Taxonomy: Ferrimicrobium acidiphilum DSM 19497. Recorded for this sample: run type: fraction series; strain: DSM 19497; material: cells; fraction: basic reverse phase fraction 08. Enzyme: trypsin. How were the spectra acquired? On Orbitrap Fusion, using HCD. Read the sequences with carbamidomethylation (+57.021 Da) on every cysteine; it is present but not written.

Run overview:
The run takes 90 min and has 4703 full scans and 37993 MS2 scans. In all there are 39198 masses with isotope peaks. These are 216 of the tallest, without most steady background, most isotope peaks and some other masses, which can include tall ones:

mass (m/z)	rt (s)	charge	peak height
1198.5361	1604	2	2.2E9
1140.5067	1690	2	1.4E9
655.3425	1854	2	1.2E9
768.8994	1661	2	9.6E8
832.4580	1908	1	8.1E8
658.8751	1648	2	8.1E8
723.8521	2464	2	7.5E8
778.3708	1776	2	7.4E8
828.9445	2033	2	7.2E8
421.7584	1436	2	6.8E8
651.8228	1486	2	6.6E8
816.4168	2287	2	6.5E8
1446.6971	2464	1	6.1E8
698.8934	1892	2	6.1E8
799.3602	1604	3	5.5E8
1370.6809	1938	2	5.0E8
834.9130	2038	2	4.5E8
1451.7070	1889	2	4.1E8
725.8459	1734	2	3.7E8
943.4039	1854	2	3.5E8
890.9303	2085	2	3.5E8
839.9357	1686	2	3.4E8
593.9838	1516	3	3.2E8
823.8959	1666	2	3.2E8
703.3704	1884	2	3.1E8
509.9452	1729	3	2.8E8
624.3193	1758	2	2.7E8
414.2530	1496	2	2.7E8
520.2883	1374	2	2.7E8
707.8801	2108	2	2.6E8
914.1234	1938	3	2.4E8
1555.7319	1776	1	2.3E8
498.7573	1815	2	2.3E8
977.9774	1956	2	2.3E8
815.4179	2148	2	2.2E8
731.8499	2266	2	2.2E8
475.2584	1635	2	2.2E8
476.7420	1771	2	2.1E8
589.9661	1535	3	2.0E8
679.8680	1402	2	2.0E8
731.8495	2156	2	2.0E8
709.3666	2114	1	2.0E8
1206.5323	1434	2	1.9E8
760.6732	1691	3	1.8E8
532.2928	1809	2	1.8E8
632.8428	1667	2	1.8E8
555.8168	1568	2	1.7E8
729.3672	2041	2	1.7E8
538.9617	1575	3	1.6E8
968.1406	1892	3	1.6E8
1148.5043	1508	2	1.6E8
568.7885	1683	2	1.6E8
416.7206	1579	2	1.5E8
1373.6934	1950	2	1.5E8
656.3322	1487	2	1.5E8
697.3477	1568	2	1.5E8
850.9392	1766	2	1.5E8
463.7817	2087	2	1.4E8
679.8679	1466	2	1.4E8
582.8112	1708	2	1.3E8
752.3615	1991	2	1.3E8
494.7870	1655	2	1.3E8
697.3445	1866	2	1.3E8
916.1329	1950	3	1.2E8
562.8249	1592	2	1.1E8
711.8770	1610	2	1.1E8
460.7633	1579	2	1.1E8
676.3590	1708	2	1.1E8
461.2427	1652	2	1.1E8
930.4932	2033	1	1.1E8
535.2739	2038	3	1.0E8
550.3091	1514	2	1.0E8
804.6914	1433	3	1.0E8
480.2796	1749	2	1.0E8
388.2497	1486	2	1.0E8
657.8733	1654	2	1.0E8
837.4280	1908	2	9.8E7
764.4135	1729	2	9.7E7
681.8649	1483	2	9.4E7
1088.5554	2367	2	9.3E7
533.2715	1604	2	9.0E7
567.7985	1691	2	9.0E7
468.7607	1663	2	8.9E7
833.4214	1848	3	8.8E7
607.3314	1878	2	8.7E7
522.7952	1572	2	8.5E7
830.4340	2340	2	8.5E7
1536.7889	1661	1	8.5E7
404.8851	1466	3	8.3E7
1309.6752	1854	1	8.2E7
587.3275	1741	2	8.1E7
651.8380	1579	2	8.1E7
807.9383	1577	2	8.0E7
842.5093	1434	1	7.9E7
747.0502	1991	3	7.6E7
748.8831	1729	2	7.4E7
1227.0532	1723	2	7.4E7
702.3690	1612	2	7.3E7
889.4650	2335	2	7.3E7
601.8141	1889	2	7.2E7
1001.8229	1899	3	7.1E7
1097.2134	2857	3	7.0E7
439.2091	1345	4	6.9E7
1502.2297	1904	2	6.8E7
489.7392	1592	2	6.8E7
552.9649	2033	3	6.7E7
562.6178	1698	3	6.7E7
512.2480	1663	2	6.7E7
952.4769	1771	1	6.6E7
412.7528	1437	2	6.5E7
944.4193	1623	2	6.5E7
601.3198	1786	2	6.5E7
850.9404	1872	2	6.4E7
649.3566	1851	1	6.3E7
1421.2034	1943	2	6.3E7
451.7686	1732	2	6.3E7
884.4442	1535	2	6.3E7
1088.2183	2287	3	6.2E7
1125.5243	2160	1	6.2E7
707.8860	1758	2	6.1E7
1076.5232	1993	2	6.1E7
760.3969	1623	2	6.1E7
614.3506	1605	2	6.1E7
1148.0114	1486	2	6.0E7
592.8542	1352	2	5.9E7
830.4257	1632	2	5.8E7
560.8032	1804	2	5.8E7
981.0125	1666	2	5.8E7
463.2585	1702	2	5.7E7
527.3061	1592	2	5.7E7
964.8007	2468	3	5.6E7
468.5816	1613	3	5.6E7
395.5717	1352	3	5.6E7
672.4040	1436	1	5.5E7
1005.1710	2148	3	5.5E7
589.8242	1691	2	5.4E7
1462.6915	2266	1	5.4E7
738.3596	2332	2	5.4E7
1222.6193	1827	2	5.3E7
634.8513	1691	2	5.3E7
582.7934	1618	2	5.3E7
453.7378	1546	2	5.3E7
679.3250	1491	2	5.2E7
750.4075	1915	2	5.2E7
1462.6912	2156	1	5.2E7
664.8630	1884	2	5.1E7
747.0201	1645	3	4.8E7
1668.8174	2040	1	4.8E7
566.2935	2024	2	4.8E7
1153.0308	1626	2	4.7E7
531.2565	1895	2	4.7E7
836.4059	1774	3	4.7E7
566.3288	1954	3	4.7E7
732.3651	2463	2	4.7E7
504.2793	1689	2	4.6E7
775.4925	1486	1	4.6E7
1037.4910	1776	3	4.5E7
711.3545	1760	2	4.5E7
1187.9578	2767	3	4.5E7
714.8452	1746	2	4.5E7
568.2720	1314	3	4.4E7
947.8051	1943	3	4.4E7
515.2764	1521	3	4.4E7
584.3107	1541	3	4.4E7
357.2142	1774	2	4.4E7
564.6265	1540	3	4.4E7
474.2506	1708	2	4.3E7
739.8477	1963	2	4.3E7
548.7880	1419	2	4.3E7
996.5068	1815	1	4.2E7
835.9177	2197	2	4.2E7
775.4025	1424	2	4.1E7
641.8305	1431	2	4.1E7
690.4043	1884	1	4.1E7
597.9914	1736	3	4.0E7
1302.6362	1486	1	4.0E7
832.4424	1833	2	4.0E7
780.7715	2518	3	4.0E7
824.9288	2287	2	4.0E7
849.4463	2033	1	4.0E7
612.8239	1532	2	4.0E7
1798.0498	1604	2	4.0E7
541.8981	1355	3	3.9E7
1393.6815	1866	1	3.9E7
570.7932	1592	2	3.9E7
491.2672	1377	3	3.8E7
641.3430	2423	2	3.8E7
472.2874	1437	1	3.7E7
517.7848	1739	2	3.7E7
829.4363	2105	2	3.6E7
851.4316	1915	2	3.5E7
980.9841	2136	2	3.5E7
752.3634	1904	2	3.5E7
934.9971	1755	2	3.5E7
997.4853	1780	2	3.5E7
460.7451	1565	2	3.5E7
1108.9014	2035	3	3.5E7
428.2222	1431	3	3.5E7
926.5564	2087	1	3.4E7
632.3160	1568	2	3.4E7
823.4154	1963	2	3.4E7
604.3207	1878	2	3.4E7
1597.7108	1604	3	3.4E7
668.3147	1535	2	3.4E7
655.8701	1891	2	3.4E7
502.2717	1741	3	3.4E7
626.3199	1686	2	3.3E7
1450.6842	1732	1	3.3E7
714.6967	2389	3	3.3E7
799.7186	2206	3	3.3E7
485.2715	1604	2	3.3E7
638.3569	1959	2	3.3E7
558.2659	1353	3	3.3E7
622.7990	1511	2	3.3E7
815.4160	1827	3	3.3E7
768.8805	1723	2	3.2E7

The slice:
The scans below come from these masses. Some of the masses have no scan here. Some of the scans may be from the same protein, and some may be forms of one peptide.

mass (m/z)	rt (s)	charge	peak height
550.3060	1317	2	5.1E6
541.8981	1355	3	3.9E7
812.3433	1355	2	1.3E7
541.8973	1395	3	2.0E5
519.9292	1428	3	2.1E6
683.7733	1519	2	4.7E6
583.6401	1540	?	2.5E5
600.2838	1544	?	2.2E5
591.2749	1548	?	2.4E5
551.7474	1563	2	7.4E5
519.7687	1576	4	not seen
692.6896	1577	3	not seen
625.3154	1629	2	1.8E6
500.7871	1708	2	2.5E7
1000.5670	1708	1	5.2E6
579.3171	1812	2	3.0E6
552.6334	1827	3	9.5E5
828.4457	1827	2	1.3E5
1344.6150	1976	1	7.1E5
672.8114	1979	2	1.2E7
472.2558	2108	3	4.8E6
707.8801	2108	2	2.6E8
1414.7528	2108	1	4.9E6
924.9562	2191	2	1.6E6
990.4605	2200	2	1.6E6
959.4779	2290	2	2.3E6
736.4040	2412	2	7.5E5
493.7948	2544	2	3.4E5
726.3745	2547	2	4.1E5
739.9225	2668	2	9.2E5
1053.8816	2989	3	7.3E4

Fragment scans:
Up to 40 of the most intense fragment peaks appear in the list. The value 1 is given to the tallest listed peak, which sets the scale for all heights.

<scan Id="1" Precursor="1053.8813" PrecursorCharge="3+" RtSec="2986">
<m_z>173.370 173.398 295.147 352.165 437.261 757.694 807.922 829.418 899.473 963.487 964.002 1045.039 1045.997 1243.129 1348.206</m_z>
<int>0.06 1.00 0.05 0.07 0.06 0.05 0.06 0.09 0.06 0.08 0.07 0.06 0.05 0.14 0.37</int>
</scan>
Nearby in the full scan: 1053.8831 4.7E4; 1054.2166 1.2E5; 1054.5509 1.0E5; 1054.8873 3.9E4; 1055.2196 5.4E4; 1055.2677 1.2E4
Matched peaks:
m/z 807.922: y14++
m/z 963.487: y17++ +PVD
m/z 1045.039: y18++ +Y
m/z 1243.129: y21++ +PLW
m/z 1348.206: y23++ +PI
m/z 295.147: b2 +FF
m/z 352.165: b3 +G
What it could be:
1. FFGIPIPLWYPVDQGGDIDYERPIVPR [fairly confident]

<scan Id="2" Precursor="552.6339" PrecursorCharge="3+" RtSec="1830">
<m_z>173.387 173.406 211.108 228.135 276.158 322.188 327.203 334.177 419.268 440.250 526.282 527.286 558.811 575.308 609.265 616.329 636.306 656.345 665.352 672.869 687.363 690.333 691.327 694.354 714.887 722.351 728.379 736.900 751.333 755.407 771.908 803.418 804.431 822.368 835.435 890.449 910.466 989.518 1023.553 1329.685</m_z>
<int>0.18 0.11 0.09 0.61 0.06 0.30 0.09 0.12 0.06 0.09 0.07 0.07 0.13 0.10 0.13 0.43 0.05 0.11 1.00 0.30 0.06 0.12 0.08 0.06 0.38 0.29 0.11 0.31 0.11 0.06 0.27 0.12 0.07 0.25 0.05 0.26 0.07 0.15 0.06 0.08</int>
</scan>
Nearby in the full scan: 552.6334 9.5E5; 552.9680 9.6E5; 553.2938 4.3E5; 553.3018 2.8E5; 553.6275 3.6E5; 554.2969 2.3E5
Matched peaks:
m/z 276.158: y2 +EK
m/z 575.308: y5 +GLE
m/z 690.333: y6 +D
m/z 803.418: y7 +L
m/z 890.449: y8 +S
m/z 989.518: y9 +V
m/z 1329.685: y12 +PDK
m/z 665.352: y12++
m/z 714.887: y13++ +V
m/z 771.908: y14++ +N
m/z 228.135: b2 +IN
m/z 327.203: b3 +V
m/z 755.407: b14++
m/z 656.345: y12-H2O++
m/z 211.108: b2-NH3
m/z 440.250: int. VPDK
m/z 527.286: int. PDKVS
What it could be:
1. INVPDKVSLDGLEEK [confident]

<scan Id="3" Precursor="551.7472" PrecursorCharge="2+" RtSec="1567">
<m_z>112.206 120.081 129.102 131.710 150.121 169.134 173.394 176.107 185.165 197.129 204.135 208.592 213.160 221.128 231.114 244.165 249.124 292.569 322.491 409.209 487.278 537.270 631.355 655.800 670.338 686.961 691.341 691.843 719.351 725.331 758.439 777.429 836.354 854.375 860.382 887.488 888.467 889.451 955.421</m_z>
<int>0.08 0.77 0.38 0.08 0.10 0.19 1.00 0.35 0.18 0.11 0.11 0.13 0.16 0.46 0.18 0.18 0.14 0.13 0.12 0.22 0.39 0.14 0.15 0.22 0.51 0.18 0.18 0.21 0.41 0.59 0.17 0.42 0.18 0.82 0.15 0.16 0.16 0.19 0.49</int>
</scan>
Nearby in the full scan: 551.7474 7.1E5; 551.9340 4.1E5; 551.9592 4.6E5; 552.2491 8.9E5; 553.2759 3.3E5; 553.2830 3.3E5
Matched peaks:
m/z 409.209: y3 +FDK
m/z 537.270: y4 +Q
m/z 725.331: y6 +GM
m/z 854.375: y7 +E
m/z 955.421: y8 +T
m/z 249.124: b2 +FT
m/z 129.102: y1-H2O
m/z 231.114: b2-H2O
m/z 221.128: a2
m/z 120.081: F immonium
What it could be:
1. FTEGMQFDK [confident]

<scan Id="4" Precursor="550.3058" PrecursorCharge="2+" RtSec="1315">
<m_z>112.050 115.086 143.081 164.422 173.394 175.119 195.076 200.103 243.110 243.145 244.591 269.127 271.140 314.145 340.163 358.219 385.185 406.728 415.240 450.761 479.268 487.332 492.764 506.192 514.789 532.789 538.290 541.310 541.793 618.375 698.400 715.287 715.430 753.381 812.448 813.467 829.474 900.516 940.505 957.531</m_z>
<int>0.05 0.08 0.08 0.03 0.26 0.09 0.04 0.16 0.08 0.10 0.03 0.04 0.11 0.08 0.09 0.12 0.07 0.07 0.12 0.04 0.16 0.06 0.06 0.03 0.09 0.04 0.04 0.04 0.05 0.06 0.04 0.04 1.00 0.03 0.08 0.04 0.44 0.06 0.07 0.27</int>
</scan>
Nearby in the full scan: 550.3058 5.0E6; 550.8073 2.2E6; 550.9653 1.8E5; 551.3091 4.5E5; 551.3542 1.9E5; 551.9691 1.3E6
Matched peaks:
m/z 175.119: y1 +R
m/z 487.332: y4 +ALK
m/z 618.375: y5 +M
m/z 715.430: y6 +P
m/z 358.219: y6++
m/z 829.474: y7 +N
m/z 415.240: y7++
m/z 900.516: y8 +A
m/z 450.761: y8++
m/z 957.531: y9 +G
m/z 479.268: y9++
m/z 514.789: y10++ +A
m/z 143.081: b2 +AA
m/z 200.103: b3 +G
m/z 271.140: b4 +A
m/z 385.185: b5 +N
m/z 698.400: y6-NH3
m/z 812.448: y7-NH3
m/z 406.728: y7-NH3++
m/z 940.505: y9-NH3
m/z 115.086: a2
m/z 243.145: a4
m/z 541.310: prec-H2O++
m/z 541.793: prec-NH3++
m/z 243.110: int. GAN
m/z 314.145: int. AGAN
m/z 340.163: int. GANP
What it could be:
1. AAGANPMALKR [confident]

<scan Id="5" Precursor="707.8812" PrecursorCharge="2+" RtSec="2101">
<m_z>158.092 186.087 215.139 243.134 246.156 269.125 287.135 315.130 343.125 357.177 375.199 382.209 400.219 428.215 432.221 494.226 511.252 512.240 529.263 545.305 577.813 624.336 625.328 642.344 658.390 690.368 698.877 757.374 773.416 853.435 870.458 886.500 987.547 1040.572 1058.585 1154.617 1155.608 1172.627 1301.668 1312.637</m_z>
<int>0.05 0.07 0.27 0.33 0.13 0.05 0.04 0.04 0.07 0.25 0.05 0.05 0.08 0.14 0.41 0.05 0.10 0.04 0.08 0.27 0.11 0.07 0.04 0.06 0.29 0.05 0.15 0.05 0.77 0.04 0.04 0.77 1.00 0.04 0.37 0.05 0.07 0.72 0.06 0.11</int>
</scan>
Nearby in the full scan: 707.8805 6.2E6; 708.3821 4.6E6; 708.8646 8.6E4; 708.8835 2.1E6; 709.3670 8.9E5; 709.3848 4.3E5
Matched peaks:
m/z 246.156: y2 +AR
m/z 375.199: y3 +E
m/z 432.221: y4 +G
m/z 545.305: y5 +L
m/z 658.390: y6 +L
m/z 773.416: y7 +D
m/z 886.500: y8 +L
m/z 987.547: y9 +T
m/z 1058.585: y10 +A
m/z 1172.627: y11 +N
m/z 1301.668: y12 +E
m/z 243.134: b2 +LE
m/z 357.177: b3 +N
m/z 428.215: b4 +A
m/z 529.263: b5 +T
m/z 642.344: b6 +L
m/z 757.374: b7 +D
m/z 870.458: b8 +L
m/z 1040.572: b10 +LG
m/z 158.092: y1-NH3
m/z 1154.617: y11-H2O
m/z 1155.608: y11-NH3
m/z 577.813: y11-H2O++
m/z 511.252: b5-H2O
m/z 512.240: b5-NH3
m/z 624.336: b6-H2O
m/z 853.435: b8-NH3
m/z 215.139: a2
m/z 400.219: a4
m/z 698.877: prec-H2O++
m/z 186.087: int. NA
m/z 269.125: int. NAT-H2O
m/z 287.135: int. NAT
m/z 315.130: int. ENA
What it could be:
1. LENATLDLLGEAR [confident]

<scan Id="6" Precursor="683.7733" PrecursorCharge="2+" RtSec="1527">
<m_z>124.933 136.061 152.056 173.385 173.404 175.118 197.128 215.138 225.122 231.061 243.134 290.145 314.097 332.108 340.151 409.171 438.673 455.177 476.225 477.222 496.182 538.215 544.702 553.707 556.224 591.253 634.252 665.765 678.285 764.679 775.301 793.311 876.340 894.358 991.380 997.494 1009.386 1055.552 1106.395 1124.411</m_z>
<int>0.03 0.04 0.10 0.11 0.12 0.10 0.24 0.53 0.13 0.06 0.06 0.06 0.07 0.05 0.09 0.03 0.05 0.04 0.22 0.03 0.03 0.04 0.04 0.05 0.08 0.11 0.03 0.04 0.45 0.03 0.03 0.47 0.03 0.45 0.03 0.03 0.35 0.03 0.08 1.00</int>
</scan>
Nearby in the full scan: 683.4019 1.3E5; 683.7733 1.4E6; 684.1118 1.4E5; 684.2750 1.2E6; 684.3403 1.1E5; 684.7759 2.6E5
Matched peaks:
m/z 175.118: y1 +R
m/z 290.145: y2 +D
m/z 476.225: y3 +W
m/z 591.253: y4 +D
m/z 678.285: y5 +S
m/z 793.311: y6 +D
m/z 894.358: y7 +T
m/z 1009.386: y8 +D
m/z 1124.411: y9 +D
m/z 243.134: b2 +EI
m/z 775.301: y6-H2O
m/z 876.340: y7-H2O
m/z 991.380: y8-H2O
m/z 1106.395: y9-H2O
m/z 553.707: y9-H2O++
m/z 225.122: b2-H2O
m/z 340.151: b3-H2O
m/z 455.177: b4-H2O
m/z 556.224: b5-H2O
m/z 215.138: a2
m/z 231.061: int. DD
m/z 314.097: int. DDT-H2O
m/z 332.108: int. DDT
What it could be:
1. EIDDTDSDWDR [confident]

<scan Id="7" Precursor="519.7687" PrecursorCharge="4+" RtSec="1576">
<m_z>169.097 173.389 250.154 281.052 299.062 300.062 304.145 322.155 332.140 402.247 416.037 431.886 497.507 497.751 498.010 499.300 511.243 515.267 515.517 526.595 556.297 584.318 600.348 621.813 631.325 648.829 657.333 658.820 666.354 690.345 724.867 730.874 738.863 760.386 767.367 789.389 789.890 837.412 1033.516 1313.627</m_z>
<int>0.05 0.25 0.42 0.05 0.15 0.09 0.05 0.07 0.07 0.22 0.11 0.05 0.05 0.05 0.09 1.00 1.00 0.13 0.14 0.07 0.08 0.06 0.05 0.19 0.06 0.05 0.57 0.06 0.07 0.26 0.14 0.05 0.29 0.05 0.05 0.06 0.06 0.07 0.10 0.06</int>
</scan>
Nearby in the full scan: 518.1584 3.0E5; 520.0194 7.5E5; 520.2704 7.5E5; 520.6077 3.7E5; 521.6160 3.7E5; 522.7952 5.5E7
Matched peaks:
m/z 402.247: y4
m/z 499.300: y5 +P
m/z 250.154: y5++
m/z 600.348: y6 +T
m/z 169.097: b2 +AP
m/z 556.297: b10++
m/z 621.813: b11++ +M
m/z 657.333: b12++ +A
m/z 738.863: b13++ +Y
m/z 789.389: b14++ +T
m/z 526.595: b14+++
m/z 515.267: prec-H2O++++
m/z 515.517: prec-NH3++++
m/z 789.890: b14++ M+1
What it could be:
1. APLKDRDDLSMAYTPGVAR [fairly confident]

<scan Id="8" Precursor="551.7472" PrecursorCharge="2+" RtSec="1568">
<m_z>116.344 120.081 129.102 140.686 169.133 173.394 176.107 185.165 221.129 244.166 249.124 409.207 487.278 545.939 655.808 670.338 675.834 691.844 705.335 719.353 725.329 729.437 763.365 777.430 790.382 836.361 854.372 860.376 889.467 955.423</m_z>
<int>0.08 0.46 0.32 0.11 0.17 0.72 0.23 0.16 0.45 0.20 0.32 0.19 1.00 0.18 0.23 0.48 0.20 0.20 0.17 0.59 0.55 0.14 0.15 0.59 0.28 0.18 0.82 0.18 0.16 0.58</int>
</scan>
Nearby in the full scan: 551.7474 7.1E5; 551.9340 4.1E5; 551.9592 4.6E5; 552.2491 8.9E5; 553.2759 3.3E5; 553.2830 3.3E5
The same precursor as scan 3 and at about the same time. Recurring here: scan 3's b2, y3, y6, y7 and y8.
Matched peaks:
m/z 409.207: y3 +FDK
m/z 725.329: y6 +GMQ
m/z 854.372: y7 +E
m/z 955.423: y8 +T
m/z 249.124: b2 +FT
m/z 129.102: y1-H2O
m/z 836.361: y7-H2O
m/z 221.129: a2
m/z 120.081: F immonium
What it could be:
1. FTEGMQFDK [confident]

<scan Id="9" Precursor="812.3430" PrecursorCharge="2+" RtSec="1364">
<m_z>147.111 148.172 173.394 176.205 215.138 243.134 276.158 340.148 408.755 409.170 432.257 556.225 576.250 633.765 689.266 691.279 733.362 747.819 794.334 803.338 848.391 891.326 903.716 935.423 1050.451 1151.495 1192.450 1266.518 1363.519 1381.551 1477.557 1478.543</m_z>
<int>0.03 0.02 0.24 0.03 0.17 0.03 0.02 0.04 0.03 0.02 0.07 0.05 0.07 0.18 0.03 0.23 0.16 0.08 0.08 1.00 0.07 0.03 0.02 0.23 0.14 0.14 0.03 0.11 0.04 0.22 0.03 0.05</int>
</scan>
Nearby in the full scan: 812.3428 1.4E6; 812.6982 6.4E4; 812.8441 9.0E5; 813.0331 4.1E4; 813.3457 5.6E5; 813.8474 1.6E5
Relative to scan 6, the neutral mass is about 257.14 Da heavier. The peaks in common include scan 6's b2. Shifted by that mass: that scan's y1 to 432.257 (y3 here), y3 to 733.362 (y5 here), y4 to 848.391 (y6 here), y5 to 935.423 (y7 here), y6 to 1050.451 (y8 here).
Matched peaks:
m/z 147.111: y1 +K
m/z 276.158: y2 +E
m/z 432.257: y3 +R
m/z 733.362: y5 +WD
m/z 848.391: y6 +D
m/z 935.423: y7 +S
m/z 1050.451: y8 +D
m/z 1151.495: y9 +T
m/z 576.250: y9++
m/z 1266.518: y10 +D
m/z 633.765: y10++
m/z 1381.551: y11 +D
m/z 691.279: y11++
m/z 747.819: y12++ +I
m/z 243.134: b2 +EI
m/z 689.266: b6
m/z 891.326: b8 +SD
m/z 1477.557: b12
m/z 340.148: b3-H2O
m/z 556.225: b5-H2O
m/z 215.138: a2
m/z 803.338: prec-H2O++
What it could be:
1. EIDDTDSDWDREK [confident]

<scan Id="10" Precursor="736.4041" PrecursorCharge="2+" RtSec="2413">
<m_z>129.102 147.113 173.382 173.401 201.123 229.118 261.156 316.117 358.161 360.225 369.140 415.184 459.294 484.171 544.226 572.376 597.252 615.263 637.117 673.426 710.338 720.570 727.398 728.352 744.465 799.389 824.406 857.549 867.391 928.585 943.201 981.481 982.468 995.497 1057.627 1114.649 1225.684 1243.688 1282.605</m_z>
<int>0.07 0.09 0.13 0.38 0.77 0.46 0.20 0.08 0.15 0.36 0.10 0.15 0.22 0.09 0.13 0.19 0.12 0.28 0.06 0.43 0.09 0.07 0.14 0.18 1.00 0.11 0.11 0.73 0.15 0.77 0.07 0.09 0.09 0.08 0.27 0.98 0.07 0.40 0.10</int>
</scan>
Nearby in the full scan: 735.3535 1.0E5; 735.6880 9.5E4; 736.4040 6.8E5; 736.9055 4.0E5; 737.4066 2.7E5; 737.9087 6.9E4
Matched peaks:
m/z 147.113: y1 +K
m/z 261.156: y2 +N
m/z 360.225: y3 +V
m/z 459.294: y4 +V
m/z 572.376: y5 +L
m/z 673.426: y6 +T
m/z 744.465: y7 +A
m/z 857.549: y8 +L
m/z 928.585: y9 +A
m/z 1057.627: y10 +E
m/z 1114.649: y11 +G
m/z 1243.688: y12 +E
m/z 229.118: b2 +DL
m/z 358.161: b3 +E
m/z 415.184: b4 +G
m/z 544.226: b5 +E
m/z 615.263: b6 +A
m/z 728.352: b7 +L
m/z 799.389: b8 +A
m/z 129.102: y1-H2O
m/z 1225.684: y12-H2O
m/z 597.252: b6-H2O
m/z 710.338: b7-H2O
m/z 995.497: b10-H2O
m/z 201.123: a2
m/z 727.398: prec-H2O++
m/z 316.117: int. EGE
What it could be:
1. DLEGEALATLVVNK [confident]

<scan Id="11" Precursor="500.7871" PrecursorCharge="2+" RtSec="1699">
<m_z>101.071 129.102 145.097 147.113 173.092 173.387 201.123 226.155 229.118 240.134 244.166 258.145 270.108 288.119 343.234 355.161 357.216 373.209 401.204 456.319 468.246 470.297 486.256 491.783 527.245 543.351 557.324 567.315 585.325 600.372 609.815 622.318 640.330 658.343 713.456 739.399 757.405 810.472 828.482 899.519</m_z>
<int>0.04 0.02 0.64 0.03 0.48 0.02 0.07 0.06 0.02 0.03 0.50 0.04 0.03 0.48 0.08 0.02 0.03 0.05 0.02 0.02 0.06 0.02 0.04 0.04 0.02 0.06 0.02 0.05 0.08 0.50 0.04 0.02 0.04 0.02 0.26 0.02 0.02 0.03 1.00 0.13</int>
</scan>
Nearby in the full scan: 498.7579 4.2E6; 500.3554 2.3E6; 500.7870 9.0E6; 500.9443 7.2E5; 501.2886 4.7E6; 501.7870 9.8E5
Matched peaks:
m/z 147.113: y1 +K
m/z 244.166: y2 +P
m/z 343.234: y3 +V
m/z 456.319: y4 +I
m/z 543.351: y5 +S
m/z 600.372: y6 +G
m/z 713.456: y7 +L
m/z 828.482: y8 +D
m/z 899.519: y9 +A
m/z 173.092: b2 +TA
m/z 288.119: b3 +D
m/z 401.204: b4 +L
m/z 658.343: b7 +GSI
m/z 757.405: b8 +V
m/z 129.102: y1-H2O
m/z 226.155: y2-H2O
m/z 810.472: y8-H2O
m/z 270.108: b3-H2O
m/z 527.245: b6-H2O
m/z 640.330: b7-H2O
m/z 739.399: b8-H2O
m/z 145.097: a2
m/z 373.209: a4
m/z 491.783: prec-H2O++
m/z 201.123: int. SI
m/z 229.118: int. DL
m/z 240.134: int. LGS-H2O
m/z 258.145: int. LGS
m/z 357.216: int. GSIV
What it could be:
1. TADLGSIVPK [confident]

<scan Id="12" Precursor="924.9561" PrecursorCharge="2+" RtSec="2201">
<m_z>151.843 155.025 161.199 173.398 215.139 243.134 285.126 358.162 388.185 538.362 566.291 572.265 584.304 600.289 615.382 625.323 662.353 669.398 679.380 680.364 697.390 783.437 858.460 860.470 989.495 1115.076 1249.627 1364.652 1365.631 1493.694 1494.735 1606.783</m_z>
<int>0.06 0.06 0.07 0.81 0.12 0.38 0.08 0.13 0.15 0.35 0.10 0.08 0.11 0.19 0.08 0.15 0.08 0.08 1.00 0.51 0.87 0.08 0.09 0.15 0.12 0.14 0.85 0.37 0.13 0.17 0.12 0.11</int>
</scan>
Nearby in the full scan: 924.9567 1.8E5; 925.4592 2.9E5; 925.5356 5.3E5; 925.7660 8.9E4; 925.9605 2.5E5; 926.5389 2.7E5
Matched peaks:
m/z 615.382: y6
m/z 860.470: y8 +NM
m/z 1249.627: y11 +PYE
m/z 625.323: y11++
m/z 1364.652: y12 +D
m/z 1493.694: y13 +E
m/z 1606.783: y14 +L
m/z 243.134: b2 +IE
m/z 600.289: b5 +LED
m/z 215.139: a2
m/z 358.162: int. LED
What it could be:
1. IELEDPYENMGAQLVK [fairly confident]

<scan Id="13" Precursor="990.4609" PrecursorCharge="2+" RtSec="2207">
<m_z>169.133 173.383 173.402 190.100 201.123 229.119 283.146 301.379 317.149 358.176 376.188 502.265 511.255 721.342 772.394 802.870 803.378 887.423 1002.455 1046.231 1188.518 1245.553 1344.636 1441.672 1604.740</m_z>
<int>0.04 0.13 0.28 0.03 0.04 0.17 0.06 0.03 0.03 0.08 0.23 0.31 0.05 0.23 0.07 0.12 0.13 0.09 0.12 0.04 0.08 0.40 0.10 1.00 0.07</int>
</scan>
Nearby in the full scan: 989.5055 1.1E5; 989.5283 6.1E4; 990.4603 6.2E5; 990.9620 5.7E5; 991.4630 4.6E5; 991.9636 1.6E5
Matched peaks:
m/z 502.265: y4
m/z 772.394: y7 +NGV
m/z 887.423: y8 +D
m/z 1002.455: y9 +D
m/z 1188.518: y10 +W
m/z 1245.553: y11 +G
m/z 1344.636: y12 +V
m/z 1441.672: y13 +P
m/z 721.342: y13++
m/z 1604.740: y14 +Y
m/z 802.870: y14++
m/z 229.119: b2 +EV
m/z 376.188: b3 +F
m/z 358.176: b3-H2O
m/z 201.123: a2
m/z 803.378: y14++ M+1
What it could be:
1. EVFYPVGWDDNGVPTER [confident]

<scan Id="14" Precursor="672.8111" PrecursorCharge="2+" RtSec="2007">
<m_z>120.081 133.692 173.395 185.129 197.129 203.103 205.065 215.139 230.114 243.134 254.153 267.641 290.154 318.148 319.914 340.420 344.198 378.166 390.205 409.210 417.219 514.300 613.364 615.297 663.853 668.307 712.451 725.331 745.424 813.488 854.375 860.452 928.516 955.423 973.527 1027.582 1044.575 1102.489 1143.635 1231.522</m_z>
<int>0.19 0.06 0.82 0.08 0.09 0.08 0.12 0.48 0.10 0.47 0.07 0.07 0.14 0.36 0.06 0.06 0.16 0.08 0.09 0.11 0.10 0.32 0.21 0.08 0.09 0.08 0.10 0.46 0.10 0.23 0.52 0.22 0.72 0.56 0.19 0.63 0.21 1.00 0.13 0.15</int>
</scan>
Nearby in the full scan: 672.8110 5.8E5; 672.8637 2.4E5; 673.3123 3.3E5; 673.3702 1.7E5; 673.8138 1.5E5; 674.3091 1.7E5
Compared with scan 3, this peptide measures about 242.13 Da heavier. Shared peaks include that scan's y3, y6, y7 and y8.
Matched peaks:
m/z 409.210: y3 +FDK
m/z 668.307: y5 +MQ
m/z 725.331: y6 +G
m/z 854.375: y7 +E
m/z 955.423: y8 +T
m/z 1102.489: y9 +F
m/z 1231.522: y10 +E
m/z 243.134: b2 +LE
m/z 390.205: b3 +F
m/z 215.139: a2
m/z 378.166: int. EFT
m/z 120.081: F immonium
What it could be:
1. LEFTEGMQFDK [confident]

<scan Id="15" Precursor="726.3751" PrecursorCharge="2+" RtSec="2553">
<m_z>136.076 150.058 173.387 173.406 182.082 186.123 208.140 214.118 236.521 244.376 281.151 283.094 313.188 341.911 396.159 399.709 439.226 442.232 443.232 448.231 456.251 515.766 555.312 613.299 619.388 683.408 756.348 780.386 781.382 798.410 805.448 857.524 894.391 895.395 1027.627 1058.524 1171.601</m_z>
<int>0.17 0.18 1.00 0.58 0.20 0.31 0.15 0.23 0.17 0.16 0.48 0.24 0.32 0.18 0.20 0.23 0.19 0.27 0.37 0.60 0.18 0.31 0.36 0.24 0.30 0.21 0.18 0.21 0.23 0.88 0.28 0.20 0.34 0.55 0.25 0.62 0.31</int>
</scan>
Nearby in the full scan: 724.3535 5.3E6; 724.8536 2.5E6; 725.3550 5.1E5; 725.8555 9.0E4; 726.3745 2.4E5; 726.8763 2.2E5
Matched peaks:
m/z 182.082: y1 +Y
m/z 281.151: y2 +V
m/z 442.232: b4
m/z 555.312: b5 +L
m/z 798.410: b7 +EN
m/z 1058.524: b9 +PY
m/z 1171.601: b10 +I
m/z 780.386: b7-H2O
m/z 781.382: b7-NH3
m/z 136.076: Y immonium
What it could be:
1. QEAILENPYIVY [confident]

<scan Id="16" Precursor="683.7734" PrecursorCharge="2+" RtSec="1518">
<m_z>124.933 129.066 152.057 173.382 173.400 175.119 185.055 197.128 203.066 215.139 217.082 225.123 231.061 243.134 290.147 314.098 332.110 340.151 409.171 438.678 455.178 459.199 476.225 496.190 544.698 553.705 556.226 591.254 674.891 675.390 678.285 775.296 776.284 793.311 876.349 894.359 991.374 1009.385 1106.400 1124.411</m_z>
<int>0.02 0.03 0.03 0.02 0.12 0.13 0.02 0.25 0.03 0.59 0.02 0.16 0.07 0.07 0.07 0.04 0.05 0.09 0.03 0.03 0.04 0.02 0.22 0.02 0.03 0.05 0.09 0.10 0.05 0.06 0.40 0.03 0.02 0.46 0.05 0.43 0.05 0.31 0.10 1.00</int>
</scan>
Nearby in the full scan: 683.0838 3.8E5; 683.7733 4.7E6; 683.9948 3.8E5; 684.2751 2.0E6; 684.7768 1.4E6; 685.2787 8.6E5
Same precursor as scan 6 and at about the same time. The peaks in common include scan 6's y2, y3, y4, y5, y6, y7, y8 and y9.
Matched peaks:
m/z 175.119: y1 +R
m/z 290.147: y2 +D
m/z 476.225: y3 +W
m/z 591.254: y4 +D
m/z 678.285: y5 +S
m/z 793.311: y6 +D
m/z 894.359: y7 +T
m/z 1009.385: y8 +D
m/z 1124.411: y9 +D
m/z 243.134: b2 +EI
m/z 459.199: y3-NH3
m/z 775.296: y6-H2O
m/z 876.349: y7-H2O
m/z 438.678: y7-H2O++
m/z 991.374: y8-H2O
m/z 496.190: y8-H2O++
m/z 1106.400: y9-H2O
m/z 553.705: y9-H2O++
m/z 225.123: b2-H2O
m/z 340.151: b3-H2O
m/z 455.178: b4-H2O
m/z 556.226: b5-H2O
m/z 215.139: a2
m/z 185.055: int. DS-H2O
m/z 203.066: int. DS
m/z 217.082: int. DT
m/z 231.061: int. DD
m/z 314.098: int. DDT-H2O
m/z 332.110: int. DDT
What it could be:
1. EIDDTDSDWDR [confident]

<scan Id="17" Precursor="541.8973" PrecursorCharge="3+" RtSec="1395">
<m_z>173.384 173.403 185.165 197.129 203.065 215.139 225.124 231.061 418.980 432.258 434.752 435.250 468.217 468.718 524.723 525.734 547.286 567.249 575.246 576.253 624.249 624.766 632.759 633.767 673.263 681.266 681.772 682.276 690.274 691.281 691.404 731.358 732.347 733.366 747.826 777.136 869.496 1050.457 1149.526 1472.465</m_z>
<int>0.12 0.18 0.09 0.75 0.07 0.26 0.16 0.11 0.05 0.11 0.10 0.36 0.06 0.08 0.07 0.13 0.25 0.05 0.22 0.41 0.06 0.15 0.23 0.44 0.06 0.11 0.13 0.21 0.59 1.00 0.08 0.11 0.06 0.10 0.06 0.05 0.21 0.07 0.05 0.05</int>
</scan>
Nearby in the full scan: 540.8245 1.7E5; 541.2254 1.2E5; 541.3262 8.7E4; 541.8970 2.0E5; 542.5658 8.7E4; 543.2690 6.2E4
Same neutral mass as scan 9, in a different charge state. The peaks in common include scan 9's y3, y5, y8, y9++, y10++, y11++ and y12++.
Matched peaks:
m/z 432.258: y3 +REK
m/z 547.286: y4 +D
m/z 733.366: y5 +W
m/z 468.217: y7++ +SD
m/z 1050.457: y8 +D
m/z 525.734: y8++
m/z 576.253: y9++ +T
m/z 633.767: y10++ +D
m/z 691.281: y11++ +D
m/z 747.826: y12++ +I
m/z 567.249: y9-H2O++
m/z 624.766: y10-H2O++
m/z 682.276: y11-H2O++
m/z 225.124: b2-H2O
m/z 215.139: a2
m/z 203.065: int. DS
m/z 231.061: int. DD
What it could be:
1. EIDDTDSDWDREK [confident]

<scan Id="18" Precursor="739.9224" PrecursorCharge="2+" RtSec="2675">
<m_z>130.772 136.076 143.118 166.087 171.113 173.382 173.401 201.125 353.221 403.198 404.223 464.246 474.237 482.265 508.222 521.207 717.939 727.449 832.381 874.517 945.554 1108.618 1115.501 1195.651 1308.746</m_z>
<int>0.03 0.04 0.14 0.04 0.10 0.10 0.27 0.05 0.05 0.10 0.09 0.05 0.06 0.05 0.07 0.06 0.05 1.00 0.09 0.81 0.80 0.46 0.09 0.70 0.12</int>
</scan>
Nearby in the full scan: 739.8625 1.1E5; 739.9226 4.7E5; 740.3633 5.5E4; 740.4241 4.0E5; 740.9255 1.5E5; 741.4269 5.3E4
Matched peaks:
m/z 404.223: y4
m/z 727.449: y7 +PLL
m/z 874.517: y8 +F
m/z 945.554: y9 +A
m/z 1108.618: y10 +Y
m/z 1195.651: y11 +S
m/z 1308.746: y12 +I
m/z 171.113: b2 +GI
m/z 353.221: b4-H2O
m/z 143.118: a2
m/z 201.125: int. IS
m/z 136.076: Y immonium
What it could be:
1. GIISYAFPLLGATR [confident]

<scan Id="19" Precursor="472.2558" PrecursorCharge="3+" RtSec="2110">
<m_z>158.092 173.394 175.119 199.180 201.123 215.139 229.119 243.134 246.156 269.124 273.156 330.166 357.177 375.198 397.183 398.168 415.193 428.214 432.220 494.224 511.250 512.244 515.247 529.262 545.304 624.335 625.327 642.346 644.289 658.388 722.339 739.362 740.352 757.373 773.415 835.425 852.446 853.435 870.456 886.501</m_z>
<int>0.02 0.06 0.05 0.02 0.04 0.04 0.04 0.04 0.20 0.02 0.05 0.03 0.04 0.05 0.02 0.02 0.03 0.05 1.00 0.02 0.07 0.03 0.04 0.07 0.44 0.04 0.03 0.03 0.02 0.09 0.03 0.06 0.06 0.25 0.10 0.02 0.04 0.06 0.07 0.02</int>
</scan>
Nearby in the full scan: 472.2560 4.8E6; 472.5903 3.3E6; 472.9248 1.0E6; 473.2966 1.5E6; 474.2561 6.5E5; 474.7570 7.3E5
The same neutral mass as scan 5, in a different charge state and at about the same time. The peaks in common include that scan's b8, y2, y3, y4, y5, y6, y7 and y8.
Matched peaks:
m/z 175.119: y1 +R
m/z 246.156: y2 +A
m/z 375.198: y3 +E
m/z 432.220: y4 +G
m/z 545.304: y5 +L
m/z 273.156: y5++
m/z 658.388: y6 +L
m/z 773.415: y7 +D
m/z 886.501: y8 +L
m/z 243.134: b2 +LE
m/z 357.177: b3 +N
m/z 428.214: b4 +A
m/z 529.262: b5 +T
m/z 642.346: b6 +L
m/z 757.373: b7 +D
m/z 870.456: b8 +L
m/z 158.092: y1-NH3
m/z 415.193: y4-NH3
m/z 511.250: b5-H2O
m/z 624.335: b6-H2O
m/z 739.362: b7-H2O
m/z 740.352: b7-NH3
m/z 852.446: b8-H2O
m/z 853.435: b8-NH3
m/z 215.139: a2
m/z 201.123: int. LD-CO
m/z 229.119: int. LD
m/z 330.166: int. TLD
What it could be:
1. LENATLDLLGEAR [confident]

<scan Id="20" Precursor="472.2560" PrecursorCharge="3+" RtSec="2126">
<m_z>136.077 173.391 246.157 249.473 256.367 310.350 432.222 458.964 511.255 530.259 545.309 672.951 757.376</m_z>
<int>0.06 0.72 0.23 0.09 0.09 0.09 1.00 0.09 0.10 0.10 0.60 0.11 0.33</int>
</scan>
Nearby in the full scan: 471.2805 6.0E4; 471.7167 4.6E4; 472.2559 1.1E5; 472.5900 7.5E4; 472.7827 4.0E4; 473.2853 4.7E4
The same precursor as scan 19 and at about the same time. The peaks in common include scan 19's b7, y2, y4 and y5.
Matched peaks:
m/z 246.157: y2 +AR
m/z 432.222: y4 +GE
m/z 545.309: y5 +L
m/z 757.376: b7
m/z 511.255: b5-H2O
What it could be:
1. LENATLDLLGEAR [fairly confident]

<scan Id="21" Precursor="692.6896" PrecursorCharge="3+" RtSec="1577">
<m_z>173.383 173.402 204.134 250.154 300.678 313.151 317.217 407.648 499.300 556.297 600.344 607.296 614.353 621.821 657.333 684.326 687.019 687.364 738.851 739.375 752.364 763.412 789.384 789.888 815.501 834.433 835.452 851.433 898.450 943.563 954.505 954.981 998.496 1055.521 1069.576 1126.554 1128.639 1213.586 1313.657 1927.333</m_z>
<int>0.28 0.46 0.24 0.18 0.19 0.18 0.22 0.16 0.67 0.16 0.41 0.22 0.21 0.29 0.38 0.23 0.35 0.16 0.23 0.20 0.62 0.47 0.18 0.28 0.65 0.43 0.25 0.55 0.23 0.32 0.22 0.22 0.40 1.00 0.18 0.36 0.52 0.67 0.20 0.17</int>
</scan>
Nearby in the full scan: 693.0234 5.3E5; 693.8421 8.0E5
The same neutral mass as scan 7, at another charge and at about the same time. Recurring here: scan 7's b10++, b11++, b12++, b13++, b14++, y5, y5++ and y6.
Matched peaks:
m/z 499.300: y5
m/z 250.154: y5++
m/z 600.344: y6 +T
m/z 300.678: y6++
m/z 763.412: y7 +Y
m/z 834.433: y8 +A
m/z 556.297: b10++
m/z 621.821: b11++ +M
m/z 1313.657: b12 +A
m/z 657.333: b12++
m/z 738.851: b13++ +Y
m/z 789.384: b14++ +T
m/z 687.019: prec-NH3+++
m/z 789.888: b14++ M+1
What it could be:
1. APLKDRDDLSMAYTPGVAR [fairly confident]
Likely interfering peptide: TASAGFVNMTATSK, charge 2, m/z 693.34; its peaks: y7 752.364, y8 851.433, y9 998.496, y10 1055.521, y11 1126.554, y12 1213.586

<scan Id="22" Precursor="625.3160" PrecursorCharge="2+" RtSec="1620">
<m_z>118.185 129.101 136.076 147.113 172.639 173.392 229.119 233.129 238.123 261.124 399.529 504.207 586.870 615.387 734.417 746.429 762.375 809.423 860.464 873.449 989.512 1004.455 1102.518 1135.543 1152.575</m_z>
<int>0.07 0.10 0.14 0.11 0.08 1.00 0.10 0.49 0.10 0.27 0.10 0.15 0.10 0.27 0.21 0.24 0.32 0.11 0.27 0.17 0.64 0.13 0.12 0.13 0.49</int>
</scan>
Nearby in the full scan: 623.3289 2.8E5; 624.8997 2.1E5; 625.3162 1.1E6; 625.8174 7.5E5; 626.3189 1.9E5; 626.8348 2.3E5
Matched peaks:
m/z 147.113: y1 +K
m/z 615.387: y6
m/z 746.429: y7 +M
m/z 860.464: y8 +N
m/z 989.512: y9 +E
m/z 1152.575: y10 +Y
m/z 261.124: b2 +PY
m/z 504.207: b4 +EN
m/z 1004.455: b9
m/z 129.101: y1-H2O
m/z 1135.543: y10-NH3
m/z 233.129: a2
m/z 136.076: Y immonium
What it could be:
1. PYENMGAQLVK [confident]

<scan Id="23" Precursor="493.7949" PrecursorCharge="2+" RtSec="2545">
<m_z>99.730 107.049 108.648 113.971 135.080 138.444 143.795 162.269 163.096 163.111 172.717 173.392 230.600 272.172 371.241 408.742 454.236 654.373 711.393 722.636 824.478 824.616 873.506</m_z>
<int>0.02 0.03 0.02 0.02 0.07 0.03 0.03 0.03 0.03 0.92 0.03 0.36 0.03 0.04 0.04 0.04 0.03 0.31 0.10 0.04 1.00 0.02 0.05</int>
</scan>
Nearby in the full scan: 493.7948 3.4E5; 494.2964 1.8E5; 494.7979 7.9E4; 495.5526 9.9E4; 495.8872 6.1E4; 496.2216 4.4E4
Matched peaks: -
What it could be: none found

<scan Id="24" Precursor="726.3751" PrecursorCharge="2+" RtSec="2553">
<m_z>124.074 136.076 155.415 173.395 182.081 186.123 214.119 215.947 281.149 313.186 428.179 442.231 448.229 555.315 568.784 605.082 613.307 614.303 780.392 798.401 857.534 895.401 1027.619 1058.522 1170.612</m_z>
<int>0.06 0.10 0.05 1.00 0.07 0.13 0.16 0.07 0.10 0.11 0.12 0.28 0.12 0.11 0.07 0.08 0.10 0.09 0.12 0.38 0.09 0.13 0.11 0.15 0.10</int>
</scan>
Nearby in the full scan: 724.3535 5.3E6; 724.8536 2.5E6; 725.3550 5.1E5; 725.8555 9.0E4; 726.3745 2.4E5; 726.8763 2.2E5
Same precursor as scan 15 and at about the same time. Recurring here: scan 15's b4, b5, b7, b9, y1 and y2.
Matched peaks:
m/z 182.081: y1 +Y
m/z 281.149: y2 +V
m/z 442.231: b4
m/z 555.315: b5 +L
m/z 798.401: b7 +EN
m/z 1058.522: b9 +PY
m/z 780.392: b7-H2O
m/z 136.076: Y immonium
What it could be:
1. QEAILENPYIVY [confident]

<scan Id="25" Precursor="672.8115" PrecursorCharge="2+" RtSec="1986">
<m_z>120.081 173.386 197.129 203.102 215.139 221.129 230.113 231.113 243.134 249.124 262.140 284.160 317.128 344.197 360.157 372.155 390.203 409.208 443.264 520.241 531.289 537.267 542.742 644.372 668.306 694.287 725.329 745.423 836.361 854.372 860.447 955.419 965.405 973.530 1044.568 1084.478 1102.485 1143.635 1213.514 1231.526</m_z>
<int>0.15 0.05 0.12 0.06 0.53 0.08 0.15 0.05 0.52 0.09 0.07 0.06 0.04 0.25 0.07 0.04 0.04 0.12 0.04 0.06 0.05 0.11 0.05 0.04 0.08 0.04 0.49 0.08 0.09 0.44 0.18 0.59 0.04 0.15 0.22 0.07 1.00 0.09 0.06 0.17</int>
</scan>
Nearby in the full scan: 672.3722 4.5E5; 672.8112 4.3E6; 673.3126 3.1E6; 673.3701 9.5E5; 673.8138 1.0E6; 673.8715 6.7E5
The same precursor as scan 14 and at about the same time. Shared peaks include scan 14's b3, y3, y5, y6, y7, y8, y9 and y10.
Matched peaks:
m/z 262.140: y2 +DK
m/z 409.208: y3 +F
m/z 537.267: y4 +Q
m/z 668.306: y5 +M
m/z 725.329: y6 +G
m/z 854.372: y7 +E
m/z 955.419: y8 +T
m/z 1102.485: y9 +F
m/z 1231.526: y10 +E
m/z 243.134: b2 +LE
m/z 390.203: b3 +F
m/z 520.241: y4-NH3
m/z 836.361: y7-H2O
m/z 1084.478: y9-H2O
m/z 542.742: y9-H2O++
m/z 1213.514: y10-H2O
m/z 215.139: a2
m/z 221.129: int. FT-CO
m/z 231.113: int. FT-H2O
m/z 249.124: int. FT
m/z 317.128: int. GMQ
m/z 120.081: F immonium
What it could be:
1. LEFTEGMQFDK [confident]

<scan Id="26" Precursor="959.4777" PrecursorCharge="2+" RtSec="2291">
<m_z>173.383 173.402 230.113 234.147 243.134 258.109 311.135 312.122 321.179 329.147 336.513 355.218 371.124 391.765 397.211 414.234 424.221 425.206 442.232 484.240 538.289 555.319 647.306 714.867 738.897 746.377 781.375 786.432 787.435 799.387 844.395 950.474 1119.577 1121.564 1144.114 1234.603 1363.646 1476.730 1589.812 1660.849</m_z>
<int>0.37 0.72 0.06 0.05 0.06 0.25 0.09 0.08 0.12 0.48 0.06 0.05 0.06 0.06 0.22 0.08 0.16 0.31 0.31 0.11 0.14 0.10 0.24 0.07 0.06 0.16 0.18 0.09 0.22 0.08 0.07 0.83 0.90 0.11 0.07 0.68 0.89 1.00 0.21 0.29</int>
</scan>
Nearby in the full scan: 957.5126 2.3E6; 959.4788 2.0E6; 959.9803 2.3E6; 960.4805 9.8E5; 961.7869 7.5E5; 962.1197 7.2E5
Matched peaks:
m/z 234.147: y2 +SK
m/z 321.179: y3 +S
m/z 484.240: y4 +Y
m/z 647.306: y5 +Y
m/z 746.377: y6 +V
m/z 1119.577: y9 +PYI
m/z 1234.603: y10 +N(+0.98)
m/z 1363.646: y11 +E
m/z 1476.730: y12 +L
m/z 1589.812: y13 +I
m/z 1660.849: y14 +A
m/z 258.109: b2 +QE
m/z 329.147: b3 +A
m/z 442.232: b4 +I
m/z 555.319: b5 +L
m/z 799.387: b7 +EN(+0.98)
m/z 311.135: b3-H2O
m/z 312.122: b3-NH3
m/z 424.221: b4-H2O
m/z 425.206: b4-NH3
m/z 538.289: b5-NH3
m/z 781.375: b7-H2O
m/z 230.113: a2
m/z 414.234: a4
m/z 950.474: prec-H2O++
m/z 243.134: int. LE
What it could be:
1. QEAILEN(+0.98)PYIVYYSSK [confident]

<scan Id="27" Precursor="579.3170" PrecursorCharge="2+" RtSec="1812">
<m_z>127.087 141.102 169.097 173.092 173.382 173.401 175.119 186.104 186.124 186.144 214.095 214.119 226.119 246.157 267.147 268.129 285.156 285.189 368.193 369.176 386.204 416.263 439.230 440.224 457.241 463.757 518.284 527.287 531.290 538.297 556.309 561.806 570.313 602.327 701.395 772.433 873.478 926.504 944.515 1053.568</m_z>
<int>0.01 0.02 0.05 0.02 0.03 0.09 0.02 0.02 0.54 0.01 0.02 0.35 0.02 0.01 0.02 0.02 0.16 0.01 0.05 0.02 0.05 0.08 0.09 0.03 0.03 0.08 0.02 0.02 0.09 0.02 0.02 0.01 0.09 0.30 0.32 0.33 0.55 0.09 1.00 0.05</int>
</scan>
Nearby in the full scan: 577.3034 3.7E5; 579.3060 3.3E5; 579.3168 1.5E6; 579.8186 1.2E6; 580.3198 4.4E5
Matched peaks:
m/z 175.119: y1 +R
m/z 246.157: y2 +A
m/z 416.263: y4 +AV
m/z 531.290: y5 +D
m/z 602.327: y6 +A
m/z 701.395: y7 +V
m/z 772.433: y8 +A
m/z 873.478: y9 +T
m/z 944.515: y10 +A
m/z 214.119: b2 +NV
m/z 285.156: b3 +A
m/z 386.204: b4 +T
m/z 457.241: b5 +A
m/z 556.309: b6 +V
m/z 926.504: y10-H2O
m/z 463.757: y10-H2O++
m/z 267.147: b3-H2O
m/z 268.129: b3-NH3
m/z 368.193: b4-H2O
m/z 369.176: b4-NH3
m/z 439.230: b5-H2O
m/z 538.297: b6-H2O
m/z 186.124: a2
m/z 570.313: prec-H2O++
m/z 173.092: int. AT
What it could be:
1. NVATAVADAVAR [confident]

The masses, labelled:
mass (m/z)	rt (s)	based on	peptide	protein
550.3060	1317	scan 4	AAGANPMALKR	groEL2
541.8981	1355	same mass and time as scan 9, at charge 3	EIDDTDSDWDREK	groEL2
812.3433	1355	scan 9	EIDDTDSDWDREK	groEL2
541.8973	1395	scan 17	EIDDTDSDWDREK	groEL2
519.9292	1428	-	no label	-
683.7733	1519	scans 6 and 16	EIDDTDSDWDR	groEL2
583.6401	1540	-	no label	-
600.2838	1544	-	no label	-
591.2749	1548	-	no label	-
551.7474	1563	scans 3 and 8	FTEGMQFDK	groEL2
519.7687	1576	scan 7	APLKDRDDLSMAYTPGVAR	NAD-dependent malic enzyme (A0A0D8FVD9)
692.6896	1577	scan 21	APLKDRDDLSMAYTPGVAR	NAD-dependent malic enzyme (A0A0D8FVD9)
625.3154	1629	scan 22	PYENMGAQLVK	groEL2
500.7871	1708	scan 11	TADLGSIVPK	Ycf48-like protein (A0A0D8FUA9)
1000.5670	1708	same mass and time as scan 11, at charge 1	TADLGSIVPK	Ycf48-like protein (A0A0D8FUA9)
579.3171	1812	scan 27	NVATAVADAVAR	NAD-dependent malic enzyme (A0A0D8FVD9)
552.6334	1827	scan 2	INVPDKVSLDGLEEK	valS
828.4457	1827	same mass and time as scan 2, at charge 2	INVPDKVSLDGLEEK	valS
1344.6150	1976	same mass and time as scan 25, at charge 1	LEFTEGMQFDK	groEL2
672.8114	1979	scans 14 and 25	LEFTEGMQFDK	groEL2
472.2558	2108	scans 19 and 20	LENATLDLLGEAR	groEL2
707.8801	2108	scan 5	LENATLDLLGEAR	groEL2
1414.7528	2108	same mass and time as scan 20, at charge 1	LENATLDLLGEAR	groEL2
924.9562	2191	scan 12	IELEDPYENMGAQLVK	groEL2
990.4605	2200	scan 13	EVFYPVGWDDNGVPTER	valS
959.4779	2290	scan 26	QEAILEN(+0.98)PYIVYYSSK	groEL2
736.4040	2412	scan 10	DLEGEALATLVVNK	groEL2
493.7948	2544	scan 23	no label	-
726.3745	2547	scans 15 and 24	QEAILENPYIVY	groEL2
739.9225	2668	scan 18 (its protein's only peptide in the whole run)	GIISYAFPLLGATR	N-acetyltransferase domain-containing protein (A0A0D8FYK5) (rests on one peptide)
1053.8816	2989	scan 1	FFGIPIPLWYPVDQGGDIDYERPIVPR	valS

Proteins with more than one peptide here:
- Scans 1, 2 and 13: 3 peptides of Valine--tRNA ligase (valS, A0A0D8FVX9). These scans cover residues 2-16, 76-92 and 443-469 of its 873 residues.
- Scans 3, 4, 5, 6, 8, 9, 10, 12, 14, 15, 16, 17, 19, 20, 22, 24, 25 and 26: 11 peptides of Chaperonin GroEL (groEL2, A0A0D8FX83). These scans cover residues 59-74, 107-117, 185-195, 209-224, 251-264, 307-319 and 350-362 of its 550 residues.
- Scans 7, 21 and 27: 2 peptides of NAD-dependent malic enzyme (FEAC_09470, A0A0D8FVD9). These scans cover residues 101-119 and 445-456 of its 468 residues.